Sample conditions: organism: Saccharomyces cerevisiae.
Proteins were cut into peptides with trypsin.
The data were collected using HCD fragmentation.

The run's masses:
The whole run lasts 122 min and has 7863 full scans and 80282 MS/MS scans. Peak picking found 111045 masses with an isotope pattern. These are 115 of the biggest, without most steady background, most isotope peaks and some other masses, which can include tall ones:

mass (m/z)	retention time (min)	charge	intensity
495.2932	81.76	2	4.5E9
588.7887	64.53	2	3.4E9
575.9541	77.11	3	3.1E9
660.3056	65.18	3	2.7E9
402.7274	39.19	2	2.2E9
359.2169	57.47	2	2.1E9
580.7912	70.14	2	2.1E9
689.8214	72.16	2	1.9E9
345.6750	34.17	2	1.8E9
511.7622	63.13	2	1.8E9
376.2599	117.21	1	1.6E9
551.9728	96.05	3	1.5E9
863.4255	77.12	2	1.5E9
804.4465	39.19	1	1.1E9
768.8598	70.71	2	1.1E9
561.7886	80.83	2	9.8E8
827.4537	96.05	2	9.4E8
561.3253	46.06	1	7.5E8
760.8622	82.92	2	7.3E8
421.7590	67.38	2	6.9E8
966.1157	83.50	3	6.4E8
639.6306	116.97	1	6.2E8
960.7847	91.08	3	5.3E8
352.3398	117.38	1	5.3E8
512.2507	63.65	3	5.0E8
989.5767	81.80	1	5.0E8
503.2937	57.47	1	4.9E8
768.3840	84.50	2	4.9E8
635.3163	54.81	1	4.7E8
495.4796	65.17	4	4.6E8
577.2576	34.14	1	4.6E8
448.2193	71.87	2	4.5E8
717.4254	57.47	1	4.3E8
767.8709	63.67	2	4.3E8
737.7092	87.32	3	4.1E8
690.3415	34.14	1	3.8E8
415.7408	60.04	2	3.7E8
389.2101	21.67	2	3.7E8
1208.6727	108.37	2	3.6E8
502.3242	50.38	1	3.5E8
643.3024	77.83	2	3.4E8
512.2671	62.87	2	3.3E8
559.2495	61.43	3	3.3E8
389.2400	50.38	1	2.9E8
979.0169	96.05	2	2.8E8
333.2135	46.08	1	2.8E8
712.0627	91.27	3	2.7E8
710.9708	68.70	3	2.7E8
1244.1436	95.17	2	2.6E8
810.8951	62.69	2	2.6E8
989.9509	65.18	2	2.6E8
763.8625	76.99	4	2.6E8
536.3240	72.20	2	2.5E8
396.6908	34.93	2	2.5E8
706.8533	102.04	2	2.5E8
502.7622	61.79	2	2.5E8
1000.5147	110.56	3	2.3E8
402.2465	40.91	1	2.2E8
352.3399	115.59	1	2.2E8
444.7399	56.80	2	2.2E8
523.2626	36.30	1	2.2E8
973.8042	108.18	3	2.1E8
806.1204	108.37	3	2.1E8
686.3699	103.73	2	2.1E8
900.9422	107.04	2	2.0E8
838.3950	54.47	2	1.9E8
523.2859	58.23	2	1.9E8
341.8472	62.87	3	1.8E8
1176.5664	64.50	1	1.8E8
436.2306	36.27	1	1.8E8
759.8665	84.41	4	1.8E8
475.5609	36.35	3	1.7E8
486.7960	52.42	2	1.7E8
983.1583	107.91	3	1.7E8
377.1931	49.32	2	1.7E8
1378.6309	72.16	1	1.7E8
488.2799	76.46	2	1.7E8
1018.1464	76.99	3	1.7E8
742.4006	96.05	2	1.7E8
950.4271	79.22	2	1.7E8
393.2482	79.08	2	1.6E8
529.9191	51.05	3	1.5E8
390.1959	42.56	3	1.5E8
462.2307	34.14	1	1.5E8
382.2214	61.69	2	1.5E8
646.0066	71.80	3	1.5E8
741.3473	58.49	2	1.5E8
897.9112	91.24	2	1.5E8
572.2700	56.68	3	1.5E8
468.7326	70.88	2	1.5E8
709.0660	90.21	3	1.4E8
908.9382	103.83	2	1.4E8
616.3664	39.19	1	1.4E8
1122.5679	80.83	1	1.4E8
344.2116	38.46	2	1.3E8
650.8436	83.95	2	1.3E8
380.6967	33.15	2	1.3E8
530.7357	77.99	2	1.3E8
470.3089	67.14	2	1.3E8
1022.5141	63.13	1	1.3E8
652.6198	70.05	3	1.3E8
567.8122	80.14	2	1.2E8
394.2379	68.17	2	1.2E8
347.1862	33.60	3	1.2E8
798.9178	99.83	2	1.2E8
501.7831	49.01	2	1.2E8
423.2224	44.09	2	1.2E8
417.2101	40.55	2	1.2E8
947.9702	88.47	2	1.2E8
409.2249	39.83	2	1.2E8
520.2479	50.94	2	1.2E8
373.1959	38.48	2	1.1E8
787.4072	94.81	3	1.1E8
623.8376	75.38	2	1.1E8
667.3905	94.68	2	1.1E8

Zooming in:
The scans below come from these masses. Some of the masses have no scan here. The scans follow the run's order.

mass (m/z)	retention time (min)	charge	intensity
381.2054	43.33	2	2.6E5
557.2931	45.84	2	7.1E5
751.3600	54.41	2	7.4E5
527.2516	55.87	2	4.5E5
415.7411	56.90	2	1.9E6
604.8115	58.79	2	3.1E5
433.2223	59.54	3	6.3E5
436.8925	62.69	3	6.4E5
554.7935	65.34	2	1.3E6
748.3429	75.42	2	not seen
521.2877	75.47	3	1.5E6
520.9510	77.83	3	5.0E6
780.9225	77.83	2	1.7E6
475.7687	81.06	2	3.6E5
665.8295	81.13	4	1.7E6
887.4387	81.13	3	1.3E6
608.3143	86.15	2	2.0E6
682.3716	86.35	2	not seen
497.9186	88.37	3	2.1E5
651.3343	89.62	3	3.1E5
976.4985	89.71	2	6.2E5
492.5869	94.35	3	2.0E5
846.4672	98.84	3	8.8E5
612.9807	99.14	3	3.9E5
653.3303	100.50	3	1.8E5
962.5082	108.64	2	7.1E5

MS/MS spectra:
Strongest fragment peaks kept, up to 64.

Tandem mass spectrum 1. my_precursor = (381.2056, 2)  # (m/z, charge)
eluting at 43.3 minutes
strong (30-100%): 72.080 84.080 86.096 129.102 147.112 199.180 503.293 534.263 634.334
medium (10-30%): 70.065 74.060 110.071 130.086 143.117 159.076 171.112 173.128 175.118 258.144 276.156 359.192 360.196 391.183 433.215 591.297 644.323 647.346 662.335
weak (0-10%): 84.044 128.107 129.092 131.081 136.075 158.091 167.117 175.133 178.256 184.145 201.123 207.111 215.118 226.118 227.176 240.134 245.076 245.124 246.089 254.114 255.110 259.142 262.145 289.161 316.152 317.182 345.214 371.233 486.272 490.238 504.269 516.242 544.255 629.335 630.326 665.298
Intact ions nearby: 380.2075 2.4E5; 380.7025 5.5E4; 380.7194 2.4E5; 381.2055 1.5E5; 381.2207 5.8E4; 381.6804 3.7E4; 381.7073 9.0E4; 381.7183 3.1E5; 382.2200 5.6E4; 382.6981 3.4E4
Peptide: VASIDEK
Confidence in the match: 0.99
Peak identities:
- imm(L/I), 86.10
- y1-18, 129.10
- imm(K-17), 84.08
- imm(V), 72.08
- y1, 147.11
- a2, 143.12
- y5, 591.30
- y6, 662.34
- b2, 171.11
- y2, 276.16
- b3, 258.14
- y1-17, 130.09
- y3, 391.18
- y6-18, 644.32
- y4, 504.27
- internal-SID, 316.15
- b4, 371.23
- imm(E-18), 84.04
- b3-18, 240.13

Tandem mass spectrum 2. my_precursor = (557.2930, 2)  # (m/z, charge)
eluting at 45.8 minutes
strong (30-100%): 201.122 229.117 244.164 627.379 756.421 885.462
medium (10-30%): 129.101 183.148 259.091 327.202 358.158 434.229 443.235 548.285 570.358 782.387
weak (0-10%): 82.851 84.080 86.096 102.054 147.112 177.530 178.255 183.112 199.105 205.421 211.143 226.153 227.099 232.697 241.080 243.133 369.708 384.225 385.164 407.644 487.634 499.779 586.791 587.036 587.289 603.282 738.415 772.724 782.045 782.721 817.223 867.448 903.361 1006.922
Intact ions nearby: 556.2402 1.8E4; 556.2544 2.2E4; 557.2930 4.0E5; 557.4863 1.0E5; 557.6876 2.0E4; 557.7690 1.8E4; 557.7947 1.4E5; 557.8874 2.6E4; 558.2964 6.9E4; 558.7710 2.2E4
Peptide: DLEEGPTKPK
Confidence in the match: 0.99
Peak identities:
- a2, 201.12
- y6, 627.38
- y7, 756.42
- b2, 229.12
- y8, 885.46
- y2, 244.16
- y8-18^2+, 434.23
- b3, 358.16
- y1-18, 129.10
- y5, 570.36
- y8^2+, 443.24
- precursor-18^2+, 548.29
- internal-PTK, 327.20
- internal-EE, 259.09
- y9^2+, 499.78
- y2-18, 226.15
- y1, 147.11
- internal-GPTK, 384.23
- internal-EE-18, 241.08
- y8-18, 867.45
- y7-18, 738.42
- internal-PT, 199.11
- imm(L/I), 86.10
- internal-LE, 243.13
- y7-18^2+, 369.71
- imm(K-17), 84.08
- imm(E), 102.05

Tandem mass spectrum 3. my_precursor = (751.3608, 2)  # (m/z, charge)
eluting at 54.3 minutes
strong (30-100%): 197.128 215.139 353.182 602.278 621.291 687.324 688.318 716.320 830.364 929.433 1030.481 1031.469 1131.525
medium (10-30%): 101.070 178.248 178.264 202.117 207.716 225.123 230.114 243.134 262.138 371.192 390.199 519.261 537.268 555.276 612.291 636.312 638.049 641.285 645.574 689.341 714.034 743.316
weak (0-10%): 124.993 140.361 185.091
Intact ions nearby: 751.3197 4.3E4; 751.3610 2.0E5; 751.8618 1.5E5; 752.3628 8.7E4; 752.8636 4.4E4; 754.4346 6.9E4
Peptide: ELQTTVNNPDQDK
Confidence in the match: 0.99
Peak identities:
- y5, 602.28
- y7, 830.36
- y10, 1131.53
- y9, 1030.48
- y8, 929.43
- b3-18, 353.18
- a2, 215.14
- y6, 716.32
- y11-18^2+, 621.29
- b2-18, 225.12
- imm(Q), 101.07
- b3, 371.19
- y3, 390.20
- internal-QT, 230.11
- b5-18, 555.28
- y2, 262.14
- b2, 243.13
- internal-QT-28, 202.12

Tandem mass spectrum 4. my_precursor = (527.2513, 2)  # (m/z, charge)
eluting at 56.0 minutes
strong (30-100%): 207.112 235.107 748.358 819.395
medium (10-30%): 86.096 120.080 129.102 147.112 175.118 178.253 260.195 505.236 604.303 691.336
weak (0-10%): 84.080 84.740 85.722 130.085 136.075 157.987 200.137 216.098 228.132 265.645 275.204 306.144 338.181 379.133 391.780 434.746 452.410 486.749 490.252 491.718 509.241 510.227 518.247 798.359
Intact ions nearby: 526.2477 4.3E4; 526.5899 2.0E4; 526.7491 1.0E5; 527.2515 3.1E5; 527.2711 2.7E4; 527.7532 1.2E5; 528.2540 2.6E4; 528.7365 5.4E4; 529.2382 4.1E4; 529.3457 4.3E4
Peptide: SFAGSVSNER
Confidence in the match: 0.99
Peak identities:
- a2, 207.11
- y8, 819.40
- y7, 748.36
- b2, 235.11
- y4, 505.24
- y5, 604.30
- y6, 691.34
- imm(F), 120.08
- y1, 175.12
- precursor-18^2+, 518.25
- internal-AGS, 216.10
- b3, 306.14

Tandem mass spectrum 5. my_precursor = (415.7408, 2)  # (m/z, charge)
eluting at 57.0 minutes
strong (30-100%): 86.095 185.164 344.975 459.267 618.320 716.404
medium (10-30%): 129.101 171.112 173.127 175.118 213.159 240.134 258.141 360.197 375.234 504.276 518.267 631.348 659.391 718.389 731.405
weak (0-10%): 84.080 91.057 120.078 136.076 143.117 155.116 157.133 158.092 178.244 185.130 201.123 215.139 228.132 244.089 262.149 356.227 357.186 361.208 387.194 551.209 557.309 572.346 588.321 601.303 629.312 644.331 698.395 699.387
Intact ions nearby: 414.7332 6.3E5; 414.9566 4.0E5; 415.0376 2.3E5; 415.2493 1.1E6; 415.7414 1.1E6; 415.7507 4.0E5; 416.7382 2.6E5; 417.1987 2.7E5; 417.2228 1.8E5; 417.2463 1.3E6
Peptide: VINELSR
Confidence in the match: 0.99
Peak identities:
- imm(L/I), 86.10
- y5, 618.32
- a2, 185.16
- y1, 175.12
- internal-LS-28, 173.13
- y6, 731.41
- y3, 375.23
- b2, 213.16
- y4, 504.28
- internal-LS, 201.12
- y1-17, 158.09
- y2, 262.15
- internal-IN, 228.13

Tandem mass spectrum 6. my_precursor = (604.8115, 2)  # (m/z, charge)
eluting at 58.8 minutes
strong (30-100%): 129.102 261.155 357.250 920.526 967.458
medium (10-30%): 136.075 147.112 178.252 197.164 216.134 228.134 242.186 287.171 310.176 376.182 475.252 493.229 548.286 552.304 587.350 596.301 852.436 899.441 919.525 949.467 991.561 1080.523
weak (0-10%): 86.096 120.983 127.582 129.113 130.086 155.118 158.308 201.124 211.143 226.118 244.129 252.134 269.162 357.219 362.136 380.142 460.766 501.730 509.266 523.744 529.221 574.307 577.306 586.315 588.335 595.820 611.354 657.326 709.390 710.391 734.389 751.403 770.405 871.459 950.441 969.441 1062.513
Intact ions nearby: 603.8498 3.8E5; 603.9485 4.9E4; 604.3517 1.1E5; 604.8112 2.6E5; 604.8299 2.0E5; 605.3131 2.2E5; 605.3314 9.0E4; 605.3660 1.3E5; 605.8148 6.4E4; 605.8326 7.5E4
Peptide: KIDNADLEYK
Confidence in the match: 0.99
Peak identities:
- y1-18, 129.10
- y2, 310.18
- y1, 147.11
- y9, 1080.52
- b8, 899.44
- precursor-17^2+, 596.30
- imm(Y), 136.08
- b2, 242.19
- y4, 552.30
- y1-17, 130.09
- b6, 657.33
- b9, 1062.51
- b3, 357.22
- a8, 871.46
- b7, 770.41
- imm(L/I), 86.10

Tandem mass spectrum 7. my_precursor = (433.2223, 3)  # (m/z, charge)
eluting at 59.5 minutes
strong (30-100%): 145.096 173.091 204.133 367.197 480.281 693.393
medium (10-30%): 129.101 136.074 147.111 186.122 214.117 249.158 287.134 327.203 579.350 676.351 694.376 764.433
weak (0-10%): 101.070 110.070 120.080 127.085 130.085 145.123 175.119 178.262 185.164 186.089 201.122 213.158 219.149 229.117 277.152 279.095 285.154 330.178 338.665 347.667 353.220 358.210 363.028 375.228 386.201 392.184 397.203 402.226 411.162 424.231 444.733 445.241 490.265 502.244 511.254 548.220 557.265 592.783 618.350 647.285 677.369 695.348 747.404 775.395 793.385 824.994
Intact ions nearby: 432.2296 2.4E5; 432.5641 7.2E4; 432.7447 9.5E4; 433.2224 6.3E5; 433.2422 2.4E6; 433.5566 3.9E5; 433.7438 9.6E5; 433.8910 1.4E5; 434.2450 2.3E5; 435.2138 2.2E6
Peptide: LYDIVHSDAHK
Confidence in the match: 0.99
Peak identities:
- imm(Y), 136.07
- a2, 249.16
- y1, 147.11
- y1-18, 129.10
- y5, 557.27
- imm(H), 110.07
- y9^2+, 511.25
- y7-18, 775.40
- y6^2+, 347.67
- y1-17, 130.09
- b3, 392.18
- y7, 793.39
- y9-18^2+, 502.24
- y7^2+, 397.20
- y8-18^2+, 444.73
- y10^2+, 592.78
- b2, 277.15
- y6-18^2+, 338.67
Further peaks fit a co-eluting peptide: TANVLYGK [z=2] - b2 173.09, y2 204.13, b3 287.13, y3 367.20, b4 386.20, y4 480.28, y5 579.35, y6 693.39

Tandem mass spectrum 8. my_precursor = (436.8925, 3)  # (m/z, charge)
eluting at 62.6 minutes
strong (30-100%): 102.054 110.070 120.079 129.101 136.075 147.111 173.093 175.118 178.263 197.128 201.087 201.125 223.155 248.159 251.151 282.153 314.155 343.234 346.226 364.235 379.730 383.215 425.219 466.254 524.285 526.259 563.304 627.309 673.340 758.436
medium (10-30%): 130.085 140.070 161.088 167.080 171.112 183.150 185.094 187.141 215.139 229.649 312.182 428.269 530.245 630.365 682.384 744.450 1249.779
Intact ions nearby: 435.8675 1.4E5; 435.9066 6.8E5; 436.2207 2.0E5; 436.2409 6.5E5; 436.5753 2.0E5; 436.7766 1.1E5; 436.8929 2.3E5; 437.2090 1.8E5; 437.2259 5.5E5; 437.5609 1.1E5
Peptide: HLIFGNPM(+15.99)AHR
Confidence in the match: 0.99
Peak identities:
- y5^2+, 314.16
- y1, 175.12
- y3, 383.22
- b2, 251.15
- imm(F), 120.08
- imm(H), 110.07
- y5-64, 563.30
- y4-64, 466.25
- a2, 223.16
- y5, 627.31
- b3, 364.24
- b3-18, 346.23
- y4, 530.25
- y2, 312.18

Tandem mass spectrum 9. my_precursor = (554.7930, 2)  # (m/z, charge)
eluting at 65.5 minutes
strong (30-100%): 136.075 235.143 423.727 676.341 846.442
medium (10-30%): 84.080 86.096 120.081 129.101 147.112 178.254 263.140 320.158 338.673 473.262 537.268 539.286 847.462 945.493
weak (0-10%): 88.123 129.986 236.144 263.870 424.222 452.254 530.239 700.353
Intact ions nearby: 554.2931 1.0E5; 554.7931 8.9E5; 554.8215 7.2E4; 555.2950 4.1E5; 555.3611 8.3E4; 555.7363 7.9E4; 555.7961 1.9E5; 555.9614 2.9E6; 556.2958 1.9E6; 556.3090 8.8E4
Peptide: YVGIHSTGFK
Confidence in the match: 0.99
Peak identities:
- y8, 846.44
- a2, 235.14
- imm(Y), 136.08
- y6, 676.34
- y8^2+, 423.73
- b2, 263.14
- y9^2+, 473.26
- y1-18, 129.10
- imm(L/I), 86.10
- y1, 147.11
- imm(F), 120.08
- b3, 320.16
- y5, 539.29
- imm(K-17), 84.08
- y6^2+, 338.67
- y4, 452.25

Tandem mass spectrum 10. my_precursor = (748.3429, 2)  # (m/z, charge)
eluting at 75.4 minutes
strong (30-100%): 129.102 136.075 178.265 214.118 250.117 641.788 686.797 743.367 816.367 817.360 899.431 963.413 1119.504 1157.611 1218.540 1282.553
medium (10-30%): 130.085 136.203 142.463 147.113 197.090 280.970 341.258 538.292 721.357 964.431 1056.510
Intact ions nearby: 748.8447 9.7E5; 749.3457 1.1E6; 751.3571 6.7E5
Peptide: VNYGVM(+15.99)YDYVEK
Confidence in the match: 0.99
Peak identities:
- b2, 214.12
- y9, 1119.50
- imm(Y), 136.08
- y7, 963.41
- y6, 816.37
- y10^2+, 641.79
- y1-18, 129.10
- y10, 1282.55
- y1, 147.11
- b2-17, 197.09
- y4, 538.29
- y1-17, 130.09

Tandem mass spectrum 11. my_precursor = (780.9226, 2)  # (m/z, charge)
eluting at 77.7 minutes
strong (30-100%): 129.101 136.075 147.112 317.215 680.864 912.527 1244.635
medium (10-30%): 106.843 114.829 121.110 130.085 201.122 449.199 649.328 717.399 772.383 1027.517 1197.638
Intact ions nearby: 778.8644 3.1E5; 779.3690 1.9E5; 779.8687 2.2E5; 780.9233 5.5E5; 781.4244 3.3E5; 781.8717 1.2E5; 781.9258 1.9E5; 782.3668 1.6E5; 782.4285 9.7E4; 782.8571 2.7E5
Peptide: LSYGLDPNRIDAVK
Confidence in the match: 0.90
Peak identities:
- y8, 912.53
- y1, 147.11
- y12^2+, 680.86
- b11, 1244.64
- y1-18, 129.10
- y3, 317.22
- imm(Y), 136.08
- b2, 201.12
- y11, 1197.64
- b6, 649.33
- internal-YGLD, 449.20
- y1-17, 130.09

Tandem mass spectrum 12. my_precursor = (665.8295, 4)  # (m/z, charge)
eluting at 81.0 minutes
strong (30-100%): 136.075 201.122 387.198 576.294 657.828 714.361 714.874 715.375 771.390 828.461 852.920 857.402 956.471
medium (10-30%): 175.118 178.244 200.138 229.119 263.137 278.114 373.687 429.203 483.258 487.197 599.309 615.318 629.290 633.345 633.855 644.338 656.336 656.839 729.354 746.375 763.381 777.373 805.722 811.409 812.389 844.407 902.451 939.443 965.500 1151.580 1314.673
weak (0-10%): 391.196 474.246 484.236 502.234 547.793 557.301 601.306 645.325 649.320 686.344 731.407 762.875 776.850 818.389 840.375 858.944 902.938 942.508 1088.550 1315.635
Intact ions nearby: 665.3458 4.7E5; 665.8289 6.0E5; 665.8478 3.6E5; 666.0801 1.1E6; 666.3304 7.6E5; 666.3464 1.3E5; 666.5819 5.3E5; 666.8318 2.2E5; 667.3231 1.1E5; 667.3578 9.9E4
Peptide: DIEKNEQVYNIYGEHPNSELLR
Confidence in the match: 0.99
Peak identities:
- y11^2+, 657.83
- y7, 828.46
- a2, 201.12
- y13^2+, 771.39
- imm(Y), 136.08
- b7, 857.40
- y14^2+, 852.92
- y12^2+, 714.36
- b8, 956.47
- y10^2+, 576.29
- b2, 229.12
- internal-YN, 278.11
- y10, 1151.58
- y14-17^2+, 844.41
- b7^2+, 429.20
- y8, 965.50
- y8^2+, 483.26
- internal-VY, 263.14
- y1, 175.12
- b6, 729.35
- y20^3+, 811.41
- y15^2+, 902.45
- b8-17, 939.44
- internal-YGEH, 487.20
- y9^2+, 547.79
- y13-17^2+, 762.88
- y11-17^2+, 649.32
- y6, 731.41
- internal-QVY, 391.20
- b7-17, 840.38

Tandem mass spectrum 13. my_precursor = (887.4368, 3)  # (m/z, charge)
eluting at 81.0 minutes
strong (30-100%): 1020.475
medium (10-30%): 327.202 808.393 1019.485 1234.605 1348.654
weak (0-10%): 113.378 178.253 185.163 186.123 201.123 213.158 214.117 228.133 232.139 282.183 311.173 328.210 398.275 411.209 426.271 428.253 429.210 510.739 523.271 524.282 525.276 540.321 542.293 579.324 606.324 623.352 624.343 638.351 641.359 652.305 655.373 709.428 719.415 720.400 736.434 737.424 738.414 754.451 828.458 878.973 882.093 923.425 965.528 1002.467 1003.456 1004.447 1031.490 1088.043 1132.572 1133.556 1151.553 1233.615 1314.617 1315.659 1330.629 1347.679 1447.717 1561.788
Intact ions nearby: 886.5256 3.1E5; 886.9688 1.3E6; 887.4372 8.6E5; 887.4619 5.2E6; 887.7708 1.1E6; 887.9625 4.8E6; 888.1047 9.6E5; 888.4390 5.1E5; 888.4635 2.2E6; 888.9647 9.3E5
Peptide: DIEKNEQVYNIYGEHPNSELLR
Confidence in the match: 0.60
Peak identities:
- b21-18^2+, 1234.61
- y10-18, 1133.56
- y7, 828.46
- a2, 201.12
- b7^2+, 429.21
- y18^2+, 1088.04
- y8, 965.53

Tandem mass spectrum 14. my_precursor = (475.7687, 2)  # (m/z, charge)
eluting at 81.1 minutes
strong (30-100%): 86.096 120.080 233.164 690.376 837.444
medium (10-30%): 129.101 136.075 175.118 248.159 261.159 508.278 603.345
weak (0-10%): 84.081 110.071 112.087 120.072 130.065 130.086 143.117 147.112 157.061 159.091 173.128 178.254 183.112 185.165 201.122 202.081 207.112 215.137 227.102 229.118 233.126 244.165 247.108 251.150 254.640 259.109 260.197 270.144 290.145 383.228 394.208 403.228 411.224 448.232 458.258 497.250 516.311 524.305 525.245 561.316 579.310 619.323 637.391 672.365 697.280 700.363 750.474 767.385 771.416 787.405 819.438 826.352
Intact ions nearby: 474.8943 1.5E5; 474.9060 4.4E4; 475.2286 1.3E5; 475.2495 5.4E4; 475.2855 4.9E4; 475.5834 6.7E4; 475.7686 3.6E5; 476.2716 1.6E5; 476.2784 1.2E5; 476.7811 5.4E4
Peptide: IFSSIIDR
Confidence in the match: 0.99
Peak identities:
- y6, 690.38
- a2, 233.16
- imm(F), 120.08
- imm(L/I), 86.10
- y7, 837.44
- y1, 175.12
- y5, 603.35
- b2, 261.16
- y3, 403.23
- internal-SI, 201.12
- y7-18, 819.44
- internal-ID, 229.12
- y4, 516.31
- y6-18, 672.37
- internal-SI-28, 173.13
- y2, 290.15
- imm(R-17), 112.09
- internal-SI-18, 183.11

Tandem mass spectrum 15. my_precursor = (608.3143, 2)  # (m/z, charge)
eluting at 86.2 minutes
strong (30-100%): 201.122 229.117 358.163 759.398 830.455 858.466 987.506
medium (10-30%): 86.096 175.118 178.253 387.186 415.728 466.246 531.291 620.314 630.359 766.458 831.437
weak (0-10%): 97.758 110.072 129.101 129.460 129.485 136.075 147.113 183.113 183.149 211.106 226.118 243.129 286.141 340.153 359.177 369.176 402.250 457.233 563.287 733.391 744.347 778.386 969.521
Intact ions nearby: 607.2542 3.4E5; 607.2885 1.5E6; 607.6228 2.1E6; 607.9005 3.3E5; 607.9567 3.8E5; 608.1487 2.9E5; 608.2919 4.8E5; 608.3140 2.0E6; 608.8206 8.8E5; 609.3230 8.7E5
Peptide: DIEVEVENLR
Confidence in the match: 0.99
Peak identities:
- a2, 201.12
- y6, 759.40
- y8, 987.51
- b2, 229.12
- y7, 858.47
- b3, 358.16
- y5, 630.36
- y4, 531.29
- imm(L/I), 86.10
- y1, 175.12
- b3-18, 340.15
- y3, 402.25
- b4, 457.23
- b2-18, 211.11

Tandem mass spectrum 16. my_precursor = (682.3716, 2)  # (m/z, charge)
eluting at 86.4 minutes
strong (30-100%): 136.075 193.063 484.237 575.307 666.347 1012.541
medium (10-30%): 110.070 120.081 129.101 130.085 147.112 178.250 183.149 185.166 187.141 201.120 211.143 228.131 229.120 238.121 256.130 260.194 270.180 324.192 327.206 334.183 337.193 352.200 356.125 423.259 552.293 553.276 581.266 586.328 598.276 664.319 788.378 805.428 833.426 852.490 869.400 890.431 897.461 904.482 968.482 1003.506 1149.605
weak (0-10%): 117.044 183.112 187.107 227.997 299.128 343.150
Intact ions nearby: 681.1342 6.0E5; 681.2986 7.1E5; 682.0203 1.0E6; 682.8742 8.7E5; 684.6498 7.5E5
Peptide: TLHGLQQYYIK
Confidence in the match: 0.99
Peak identities:
- y9^2+, 575.31
- y8, 1012.54
- imm(Y), 136.08
- y3, 423.26
- y1-18, 129.10
- y1, 147.11
- y9, 1149.61
- b3, 352.20
- a2, 187.14
- y2, 260.19
- imm(H), 110.07
- y1-17, 130.09
- y4, 586.33
- b3-18, 334.18

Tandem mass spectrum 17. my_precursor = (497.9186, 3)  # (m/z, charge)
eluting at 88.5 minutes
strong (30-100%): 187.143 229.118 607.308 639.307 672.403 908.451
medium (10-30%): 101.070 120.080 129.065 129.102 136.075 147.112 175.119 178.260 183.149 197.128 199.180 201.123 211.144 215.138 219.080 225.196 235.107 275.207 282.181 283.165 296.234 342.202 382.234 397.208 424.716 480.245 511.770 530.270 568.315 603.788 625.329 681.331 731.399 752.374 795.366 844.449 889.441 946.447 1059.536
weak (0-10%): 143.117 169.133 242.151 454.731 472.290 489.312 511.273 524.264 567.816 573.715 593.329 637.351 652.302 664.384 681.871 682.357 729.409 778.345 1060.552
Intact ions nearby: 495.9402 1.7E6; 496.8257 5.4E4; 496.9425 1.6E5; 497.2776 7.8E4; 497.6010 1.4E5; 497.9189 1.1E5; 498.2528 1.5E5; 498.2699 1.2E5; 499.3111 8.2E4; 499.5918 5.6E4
Peptide: TIAM(+15.99)LGHDLYWR
Confidence in the match: 0.99
Peak identities:
- a2, 187.14
- y10-64^2+, 607.31
- y10^2+, 639.31
- y7, 946.45
- imm(Y), 136.08
- y8, 1059.54
- y5, 752.37
- y1, 175.12
- b2-18, 197.13
- y8^2+, 530.27
- b2, 215.14
- y9^2+, 603.79
- y6, 889.44
- y4, 637.35
- y3, 524.26

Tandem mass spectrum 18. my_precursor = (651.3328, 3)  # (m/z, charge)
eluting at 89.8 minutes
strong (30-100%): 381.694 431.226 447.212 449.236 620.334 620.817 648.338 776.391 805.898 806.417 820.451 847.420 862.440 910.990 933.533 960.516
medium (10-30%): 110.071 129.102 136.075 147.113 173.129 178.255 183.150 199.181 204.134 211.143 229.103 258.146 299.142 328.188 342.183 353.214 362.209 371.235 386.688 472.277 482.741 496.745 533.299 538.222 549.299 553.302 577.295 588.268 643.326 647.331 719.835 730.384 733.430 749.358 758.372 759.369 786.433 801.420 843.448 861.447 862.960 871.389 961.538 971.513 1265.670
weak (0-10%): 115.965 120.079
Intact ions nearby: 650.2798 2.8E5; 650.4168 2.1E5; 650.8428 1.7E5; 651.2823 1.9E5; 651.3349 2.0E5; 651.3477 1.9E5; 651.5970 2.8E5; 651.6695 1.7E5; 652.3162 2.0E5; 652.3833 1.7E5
Peptide: MPIIEGHDVLAQAQSGTGK
Confidence in the match: 0.99
Peak identities:
- y9, 847.42
- y10, 960.52
- y7, 648.34
- b8^2+, 447.21
- y17^2+, 862.44
- y8, 776.39
- y18^2+, 910.99
- y5-18, 431.23
- y5, 449.24
- y16^2+, 805.90
- b9^2+, 496.75
- b3, 342.18
- y8-17, 759.37
- y15^2+, 749.36
- imm(H), 110.07
- y2, 204.13
- y13-18^2+, 647.33
- y6, 577.30
- y8-18, 758.37
- y4, 362.21
- internal-DVL, 328.19
- y1, 147.11
- y1-18, 129.10
- b2, 229.10

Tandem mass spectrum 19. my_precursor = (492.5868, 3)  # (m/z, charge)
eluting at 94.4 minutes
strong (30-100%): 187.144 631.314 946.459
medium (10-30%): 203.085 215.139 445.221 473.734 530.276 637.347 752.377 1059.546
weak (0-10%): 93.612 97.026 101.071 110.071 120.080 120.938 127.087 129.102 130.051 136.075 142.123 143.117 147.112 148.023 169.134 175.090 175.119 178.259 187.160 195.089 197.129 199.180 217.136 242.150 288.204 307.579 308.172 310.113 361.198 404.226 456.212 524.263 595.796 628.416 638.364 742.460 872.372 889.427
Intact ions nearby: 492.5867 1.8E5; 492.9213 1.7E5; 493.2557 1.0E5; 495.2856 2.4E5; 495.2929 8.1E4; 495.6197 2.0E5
Relative to scan 17, this peptide measures about 16.00 Da lighter. The peaks in common include scan 17's y1, y3, y4, y5, y6, y7, y8 and y8^2+. Shifted by that mass, divided by the ion's charge: that scan's y9^2+ to 595.80, y10^2+ to 631.31.
Peptide: TIAMLGHDLYWR
Confidence in the match: 0.99
Peak identities:
- a2, 187.14
- y10^2+, 631.31
- y7, 946.46
- y5, 752.38
- y8, 1059.55
- y8^2+, 530.28
- b2, 215.14
- y7^2+, 473.73
- internal-AM, 203.09
- y6^2+, 445.22
- y4, 637.35
- internal-AM-28, 175.09
- y6, 889.43
- y9^2+, 595.80
- y1, 175.12
- y3, 524.26
- imm(H), 110.07
- internal-LGH, 308.17
- imm(Y), 136.08
- y2, 361.20
- b2-18, 197.13
- internal-GH, 195.09

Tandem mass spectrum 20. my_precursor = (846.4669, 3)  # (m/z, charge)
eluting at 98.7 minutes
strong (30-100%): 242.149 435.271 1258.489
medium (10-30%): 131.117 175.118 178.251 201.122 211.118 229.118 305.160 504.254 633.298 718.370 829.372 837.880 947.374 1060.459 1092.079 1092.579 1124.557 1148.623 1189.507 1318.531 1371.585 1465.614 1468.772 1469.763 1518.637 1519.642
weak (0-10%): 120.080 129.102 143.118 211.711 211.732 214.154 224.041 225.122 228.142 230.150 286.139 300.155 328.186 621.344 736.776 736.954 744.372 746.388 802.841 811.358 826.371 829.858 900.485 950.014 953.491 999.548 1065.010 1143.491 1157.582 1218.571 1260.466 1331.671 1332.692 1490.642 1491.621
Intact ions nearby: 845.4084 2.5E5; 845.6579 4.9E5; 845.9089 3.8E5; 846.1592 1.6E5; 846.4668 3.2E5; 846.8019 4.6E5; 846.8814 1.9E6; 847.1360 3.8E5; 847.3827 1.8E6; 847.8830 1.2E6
Peptide: LQIGEVVTTKPTIGFNVETLSYK
Confidence in the match: 0.60
Peak identities:
- b2, 242.15
- y13 isotope, 1469.76
- y13, 1468.77
- y20^2+ isotope, 1092.58
- y21^2+, 1148.62
- y20^2+, 1092.08
- y1-18, 129.10
- y10, 1157.58
- b2-17, 225.12
- imm(F), 120.08
- a2, 214.15
- y8, 953.49

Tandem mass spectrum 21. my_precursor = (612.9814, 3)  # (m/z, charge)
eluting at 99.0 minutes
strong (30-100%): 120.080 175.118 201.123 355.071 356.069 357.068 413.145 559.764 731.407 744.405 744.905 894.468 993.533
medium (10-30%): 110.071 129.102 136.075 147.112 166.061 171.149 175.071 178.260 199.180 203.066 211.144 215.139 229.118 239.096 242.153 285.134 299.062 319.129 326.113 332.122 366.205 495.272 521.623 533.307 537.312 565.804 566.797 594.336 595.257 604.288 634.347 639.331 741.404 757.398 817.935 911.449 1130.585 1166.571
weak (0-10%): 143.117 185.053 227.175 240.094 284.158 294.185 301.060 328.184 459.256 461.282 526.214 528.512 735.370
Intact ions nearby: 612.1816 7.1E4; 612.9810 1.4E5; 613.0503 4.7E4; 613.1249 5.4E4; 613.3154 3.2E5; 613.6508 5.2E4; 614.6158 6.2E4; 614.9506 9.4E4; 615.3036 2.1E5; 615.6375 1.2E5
Peptide: DSFPIFHVYPTSSLAR
Confidence in the match: 0.99
Peak identities:
- imm(F), 120.08
- y13^2+ isotope, 744.91
- y13^2+, 744.41
- y8, 894.47
- y7, 731.41
- y1, 175.12
- y9, 993.53
- imm(Y), 136.08
- internal-PIFHV, 594.34
- a2, 175.07
- b2, 203.07
- internal-PIFH, 495.27
- y11^2+, 639.33
- y7^2+, 366.21
- b3-18, 332.12
- internal-PIFHVY, 757.40
- imm(H), 110.07
- y5, 533.31
- y6, 634.35
- y10^2+, 565.80
- y10, 1130.59
- y14^2+, 817.94
- b2-18, 185.05

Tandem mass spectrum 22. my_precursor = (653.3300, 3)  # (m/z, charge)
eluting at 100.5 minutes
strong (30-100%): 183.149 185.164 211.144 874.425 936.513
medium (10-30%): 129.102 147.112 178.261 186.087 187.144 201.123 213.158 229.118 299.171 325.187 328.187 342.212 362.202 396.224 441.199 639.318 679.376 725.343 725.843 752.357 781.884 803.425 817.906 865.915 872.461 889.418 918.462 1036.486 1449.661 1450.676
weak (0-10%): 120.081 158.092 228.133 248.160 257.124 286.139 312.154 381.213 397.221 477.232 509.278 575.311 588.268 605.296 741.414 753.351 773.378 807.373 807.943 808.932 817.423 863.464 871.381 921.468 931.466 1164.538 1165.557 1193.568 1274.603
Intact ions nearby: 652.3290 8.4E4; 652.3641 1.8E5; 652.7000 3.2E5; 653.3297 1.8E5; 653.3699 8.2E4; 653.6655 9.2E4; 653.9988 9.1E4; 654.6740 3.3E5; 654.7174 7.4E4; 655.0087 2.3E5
Peptide: PINAIGDLQFHFQDNTK
Confidence in the match: 0.99
Peak identities:
- a2, 183.15
- b2, 211.14
- y15^2+, 874.43
- b4, 396.22
- b3, 325.19
- y6, 752.36
- y7, 889.42
- y12^2+ isotope, 725.84
- y12^2+, 725.34
- internal-DL-28, 201.12
- y8, 1036.49
- internal-DL, 229.12
- internal-NA, 186.09
- internal-INA, 299.17
- y12 isotope, 1450.68
- y1-18, 129.10
- y13^2+, 781.88
- y12, 1449.66
- y3, 362.20
- y10^2+, 639.32
- y1, 147.11
- y15-17^2+, 865.92
- y2, 248.16
- internal-IGD, 286.14
- y5, 605.30
- imm(F), 120.08
- internal-NA-28, 158.09
- y13-17^2+, 773.38
- y5-17, 588.27
- internal-IN, 228.13
- y9, 1164.54
- y4, 477.23

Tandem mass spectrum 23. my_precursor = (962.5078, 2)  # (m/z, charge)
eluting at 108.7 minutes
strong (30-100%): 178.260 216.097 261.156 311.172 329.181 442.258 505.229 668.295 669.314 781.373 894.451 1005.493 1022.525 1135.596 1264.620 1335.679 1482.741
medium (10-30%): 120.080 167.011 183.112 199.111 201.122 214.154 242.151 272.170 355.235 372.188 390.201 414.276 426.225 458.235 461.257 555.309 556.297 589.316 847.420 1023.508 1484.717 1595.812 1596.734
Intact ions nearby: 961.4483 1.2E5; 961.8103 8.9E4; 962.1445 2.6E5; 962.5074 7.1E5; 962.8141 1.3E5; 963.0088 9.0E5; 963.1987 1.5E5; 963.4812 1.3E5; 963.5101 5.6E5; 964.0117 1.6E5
Peptide: LSQLFAEIQLIYDENK
Confidence in the match: 0.99
Peak identities:
- y5, 668.30
- b3, 329.18
- y11, 1335.68
- b3-18, 311.17
- y12, 1482.74
- y2, 261.16
- y9, 1135.60
- y6, 781.37
- y10, 1264.62
- y8, 1022.53
- y7, 894.45
- y8-17, 1005.49
- y4, 505.23
- b4, 442.26
- internal-SQ, 216.10
- y3-18, 372.19
- internal-QL-28, 214.15
- y3, 390.20
- y13, 1595.81
- internal-QL, 242.15
- internal-IQL, 355.24
- b2-18, 183.11
- b2, 201.12
- imm(F), 120.08

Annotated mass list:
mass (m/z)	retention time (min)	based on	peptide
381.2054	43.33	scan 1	VASIDEK
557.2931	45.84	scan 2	DLEEGPTKPK
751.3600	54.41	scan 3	ELQTTVNNPDQDK
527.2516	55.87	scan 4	SFAGSVSNER
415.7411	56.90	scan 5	VINELSR
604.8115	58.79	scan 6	KIDNADLEYK
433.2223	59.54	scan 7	LYDIVHSDAHK
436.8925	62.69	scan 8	HLIFGNPM(+15.99)AHR
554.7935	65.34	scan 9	YVGIHSTGFK
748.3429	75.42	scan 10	VNYGVM(+15.99)YDYVEK
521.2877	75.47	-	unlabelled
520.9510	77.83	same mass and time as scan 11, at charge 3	LSYGLDPNRIDAVK
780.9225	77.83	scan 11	LSYGLDPNRIDAVK
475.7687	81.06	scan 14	IFSSIIDR
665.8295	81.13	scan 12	DIEKNEQVYNIYGEHPNSELLR
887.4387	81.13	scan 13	DIEKNEQVYNIYGEHPNSELLR (uncertain)
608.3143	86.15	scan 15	DIEVEVENLR
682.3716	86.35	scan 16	TLHGLQQYYIK
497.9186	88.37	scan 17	TIAM(+15.99)LGHDLYWR
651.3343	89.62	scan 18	MPIIEGHDVLAQAQSGTGK
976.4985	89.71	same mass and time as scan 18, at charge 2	MPIIEGHDVLAQAQSGTGK
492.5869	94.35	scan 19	TIAMLGHDLYWR
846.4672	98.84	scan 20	LQIGEVVTTKPTIGFNVETLSYK (uncertain)
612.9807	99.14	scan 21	DSFPIFHVYPTSSLAR
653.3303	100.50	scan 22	PINAIGDLQFHFQDNTK
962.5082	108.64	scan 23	LSQLFAEIQLIYDENK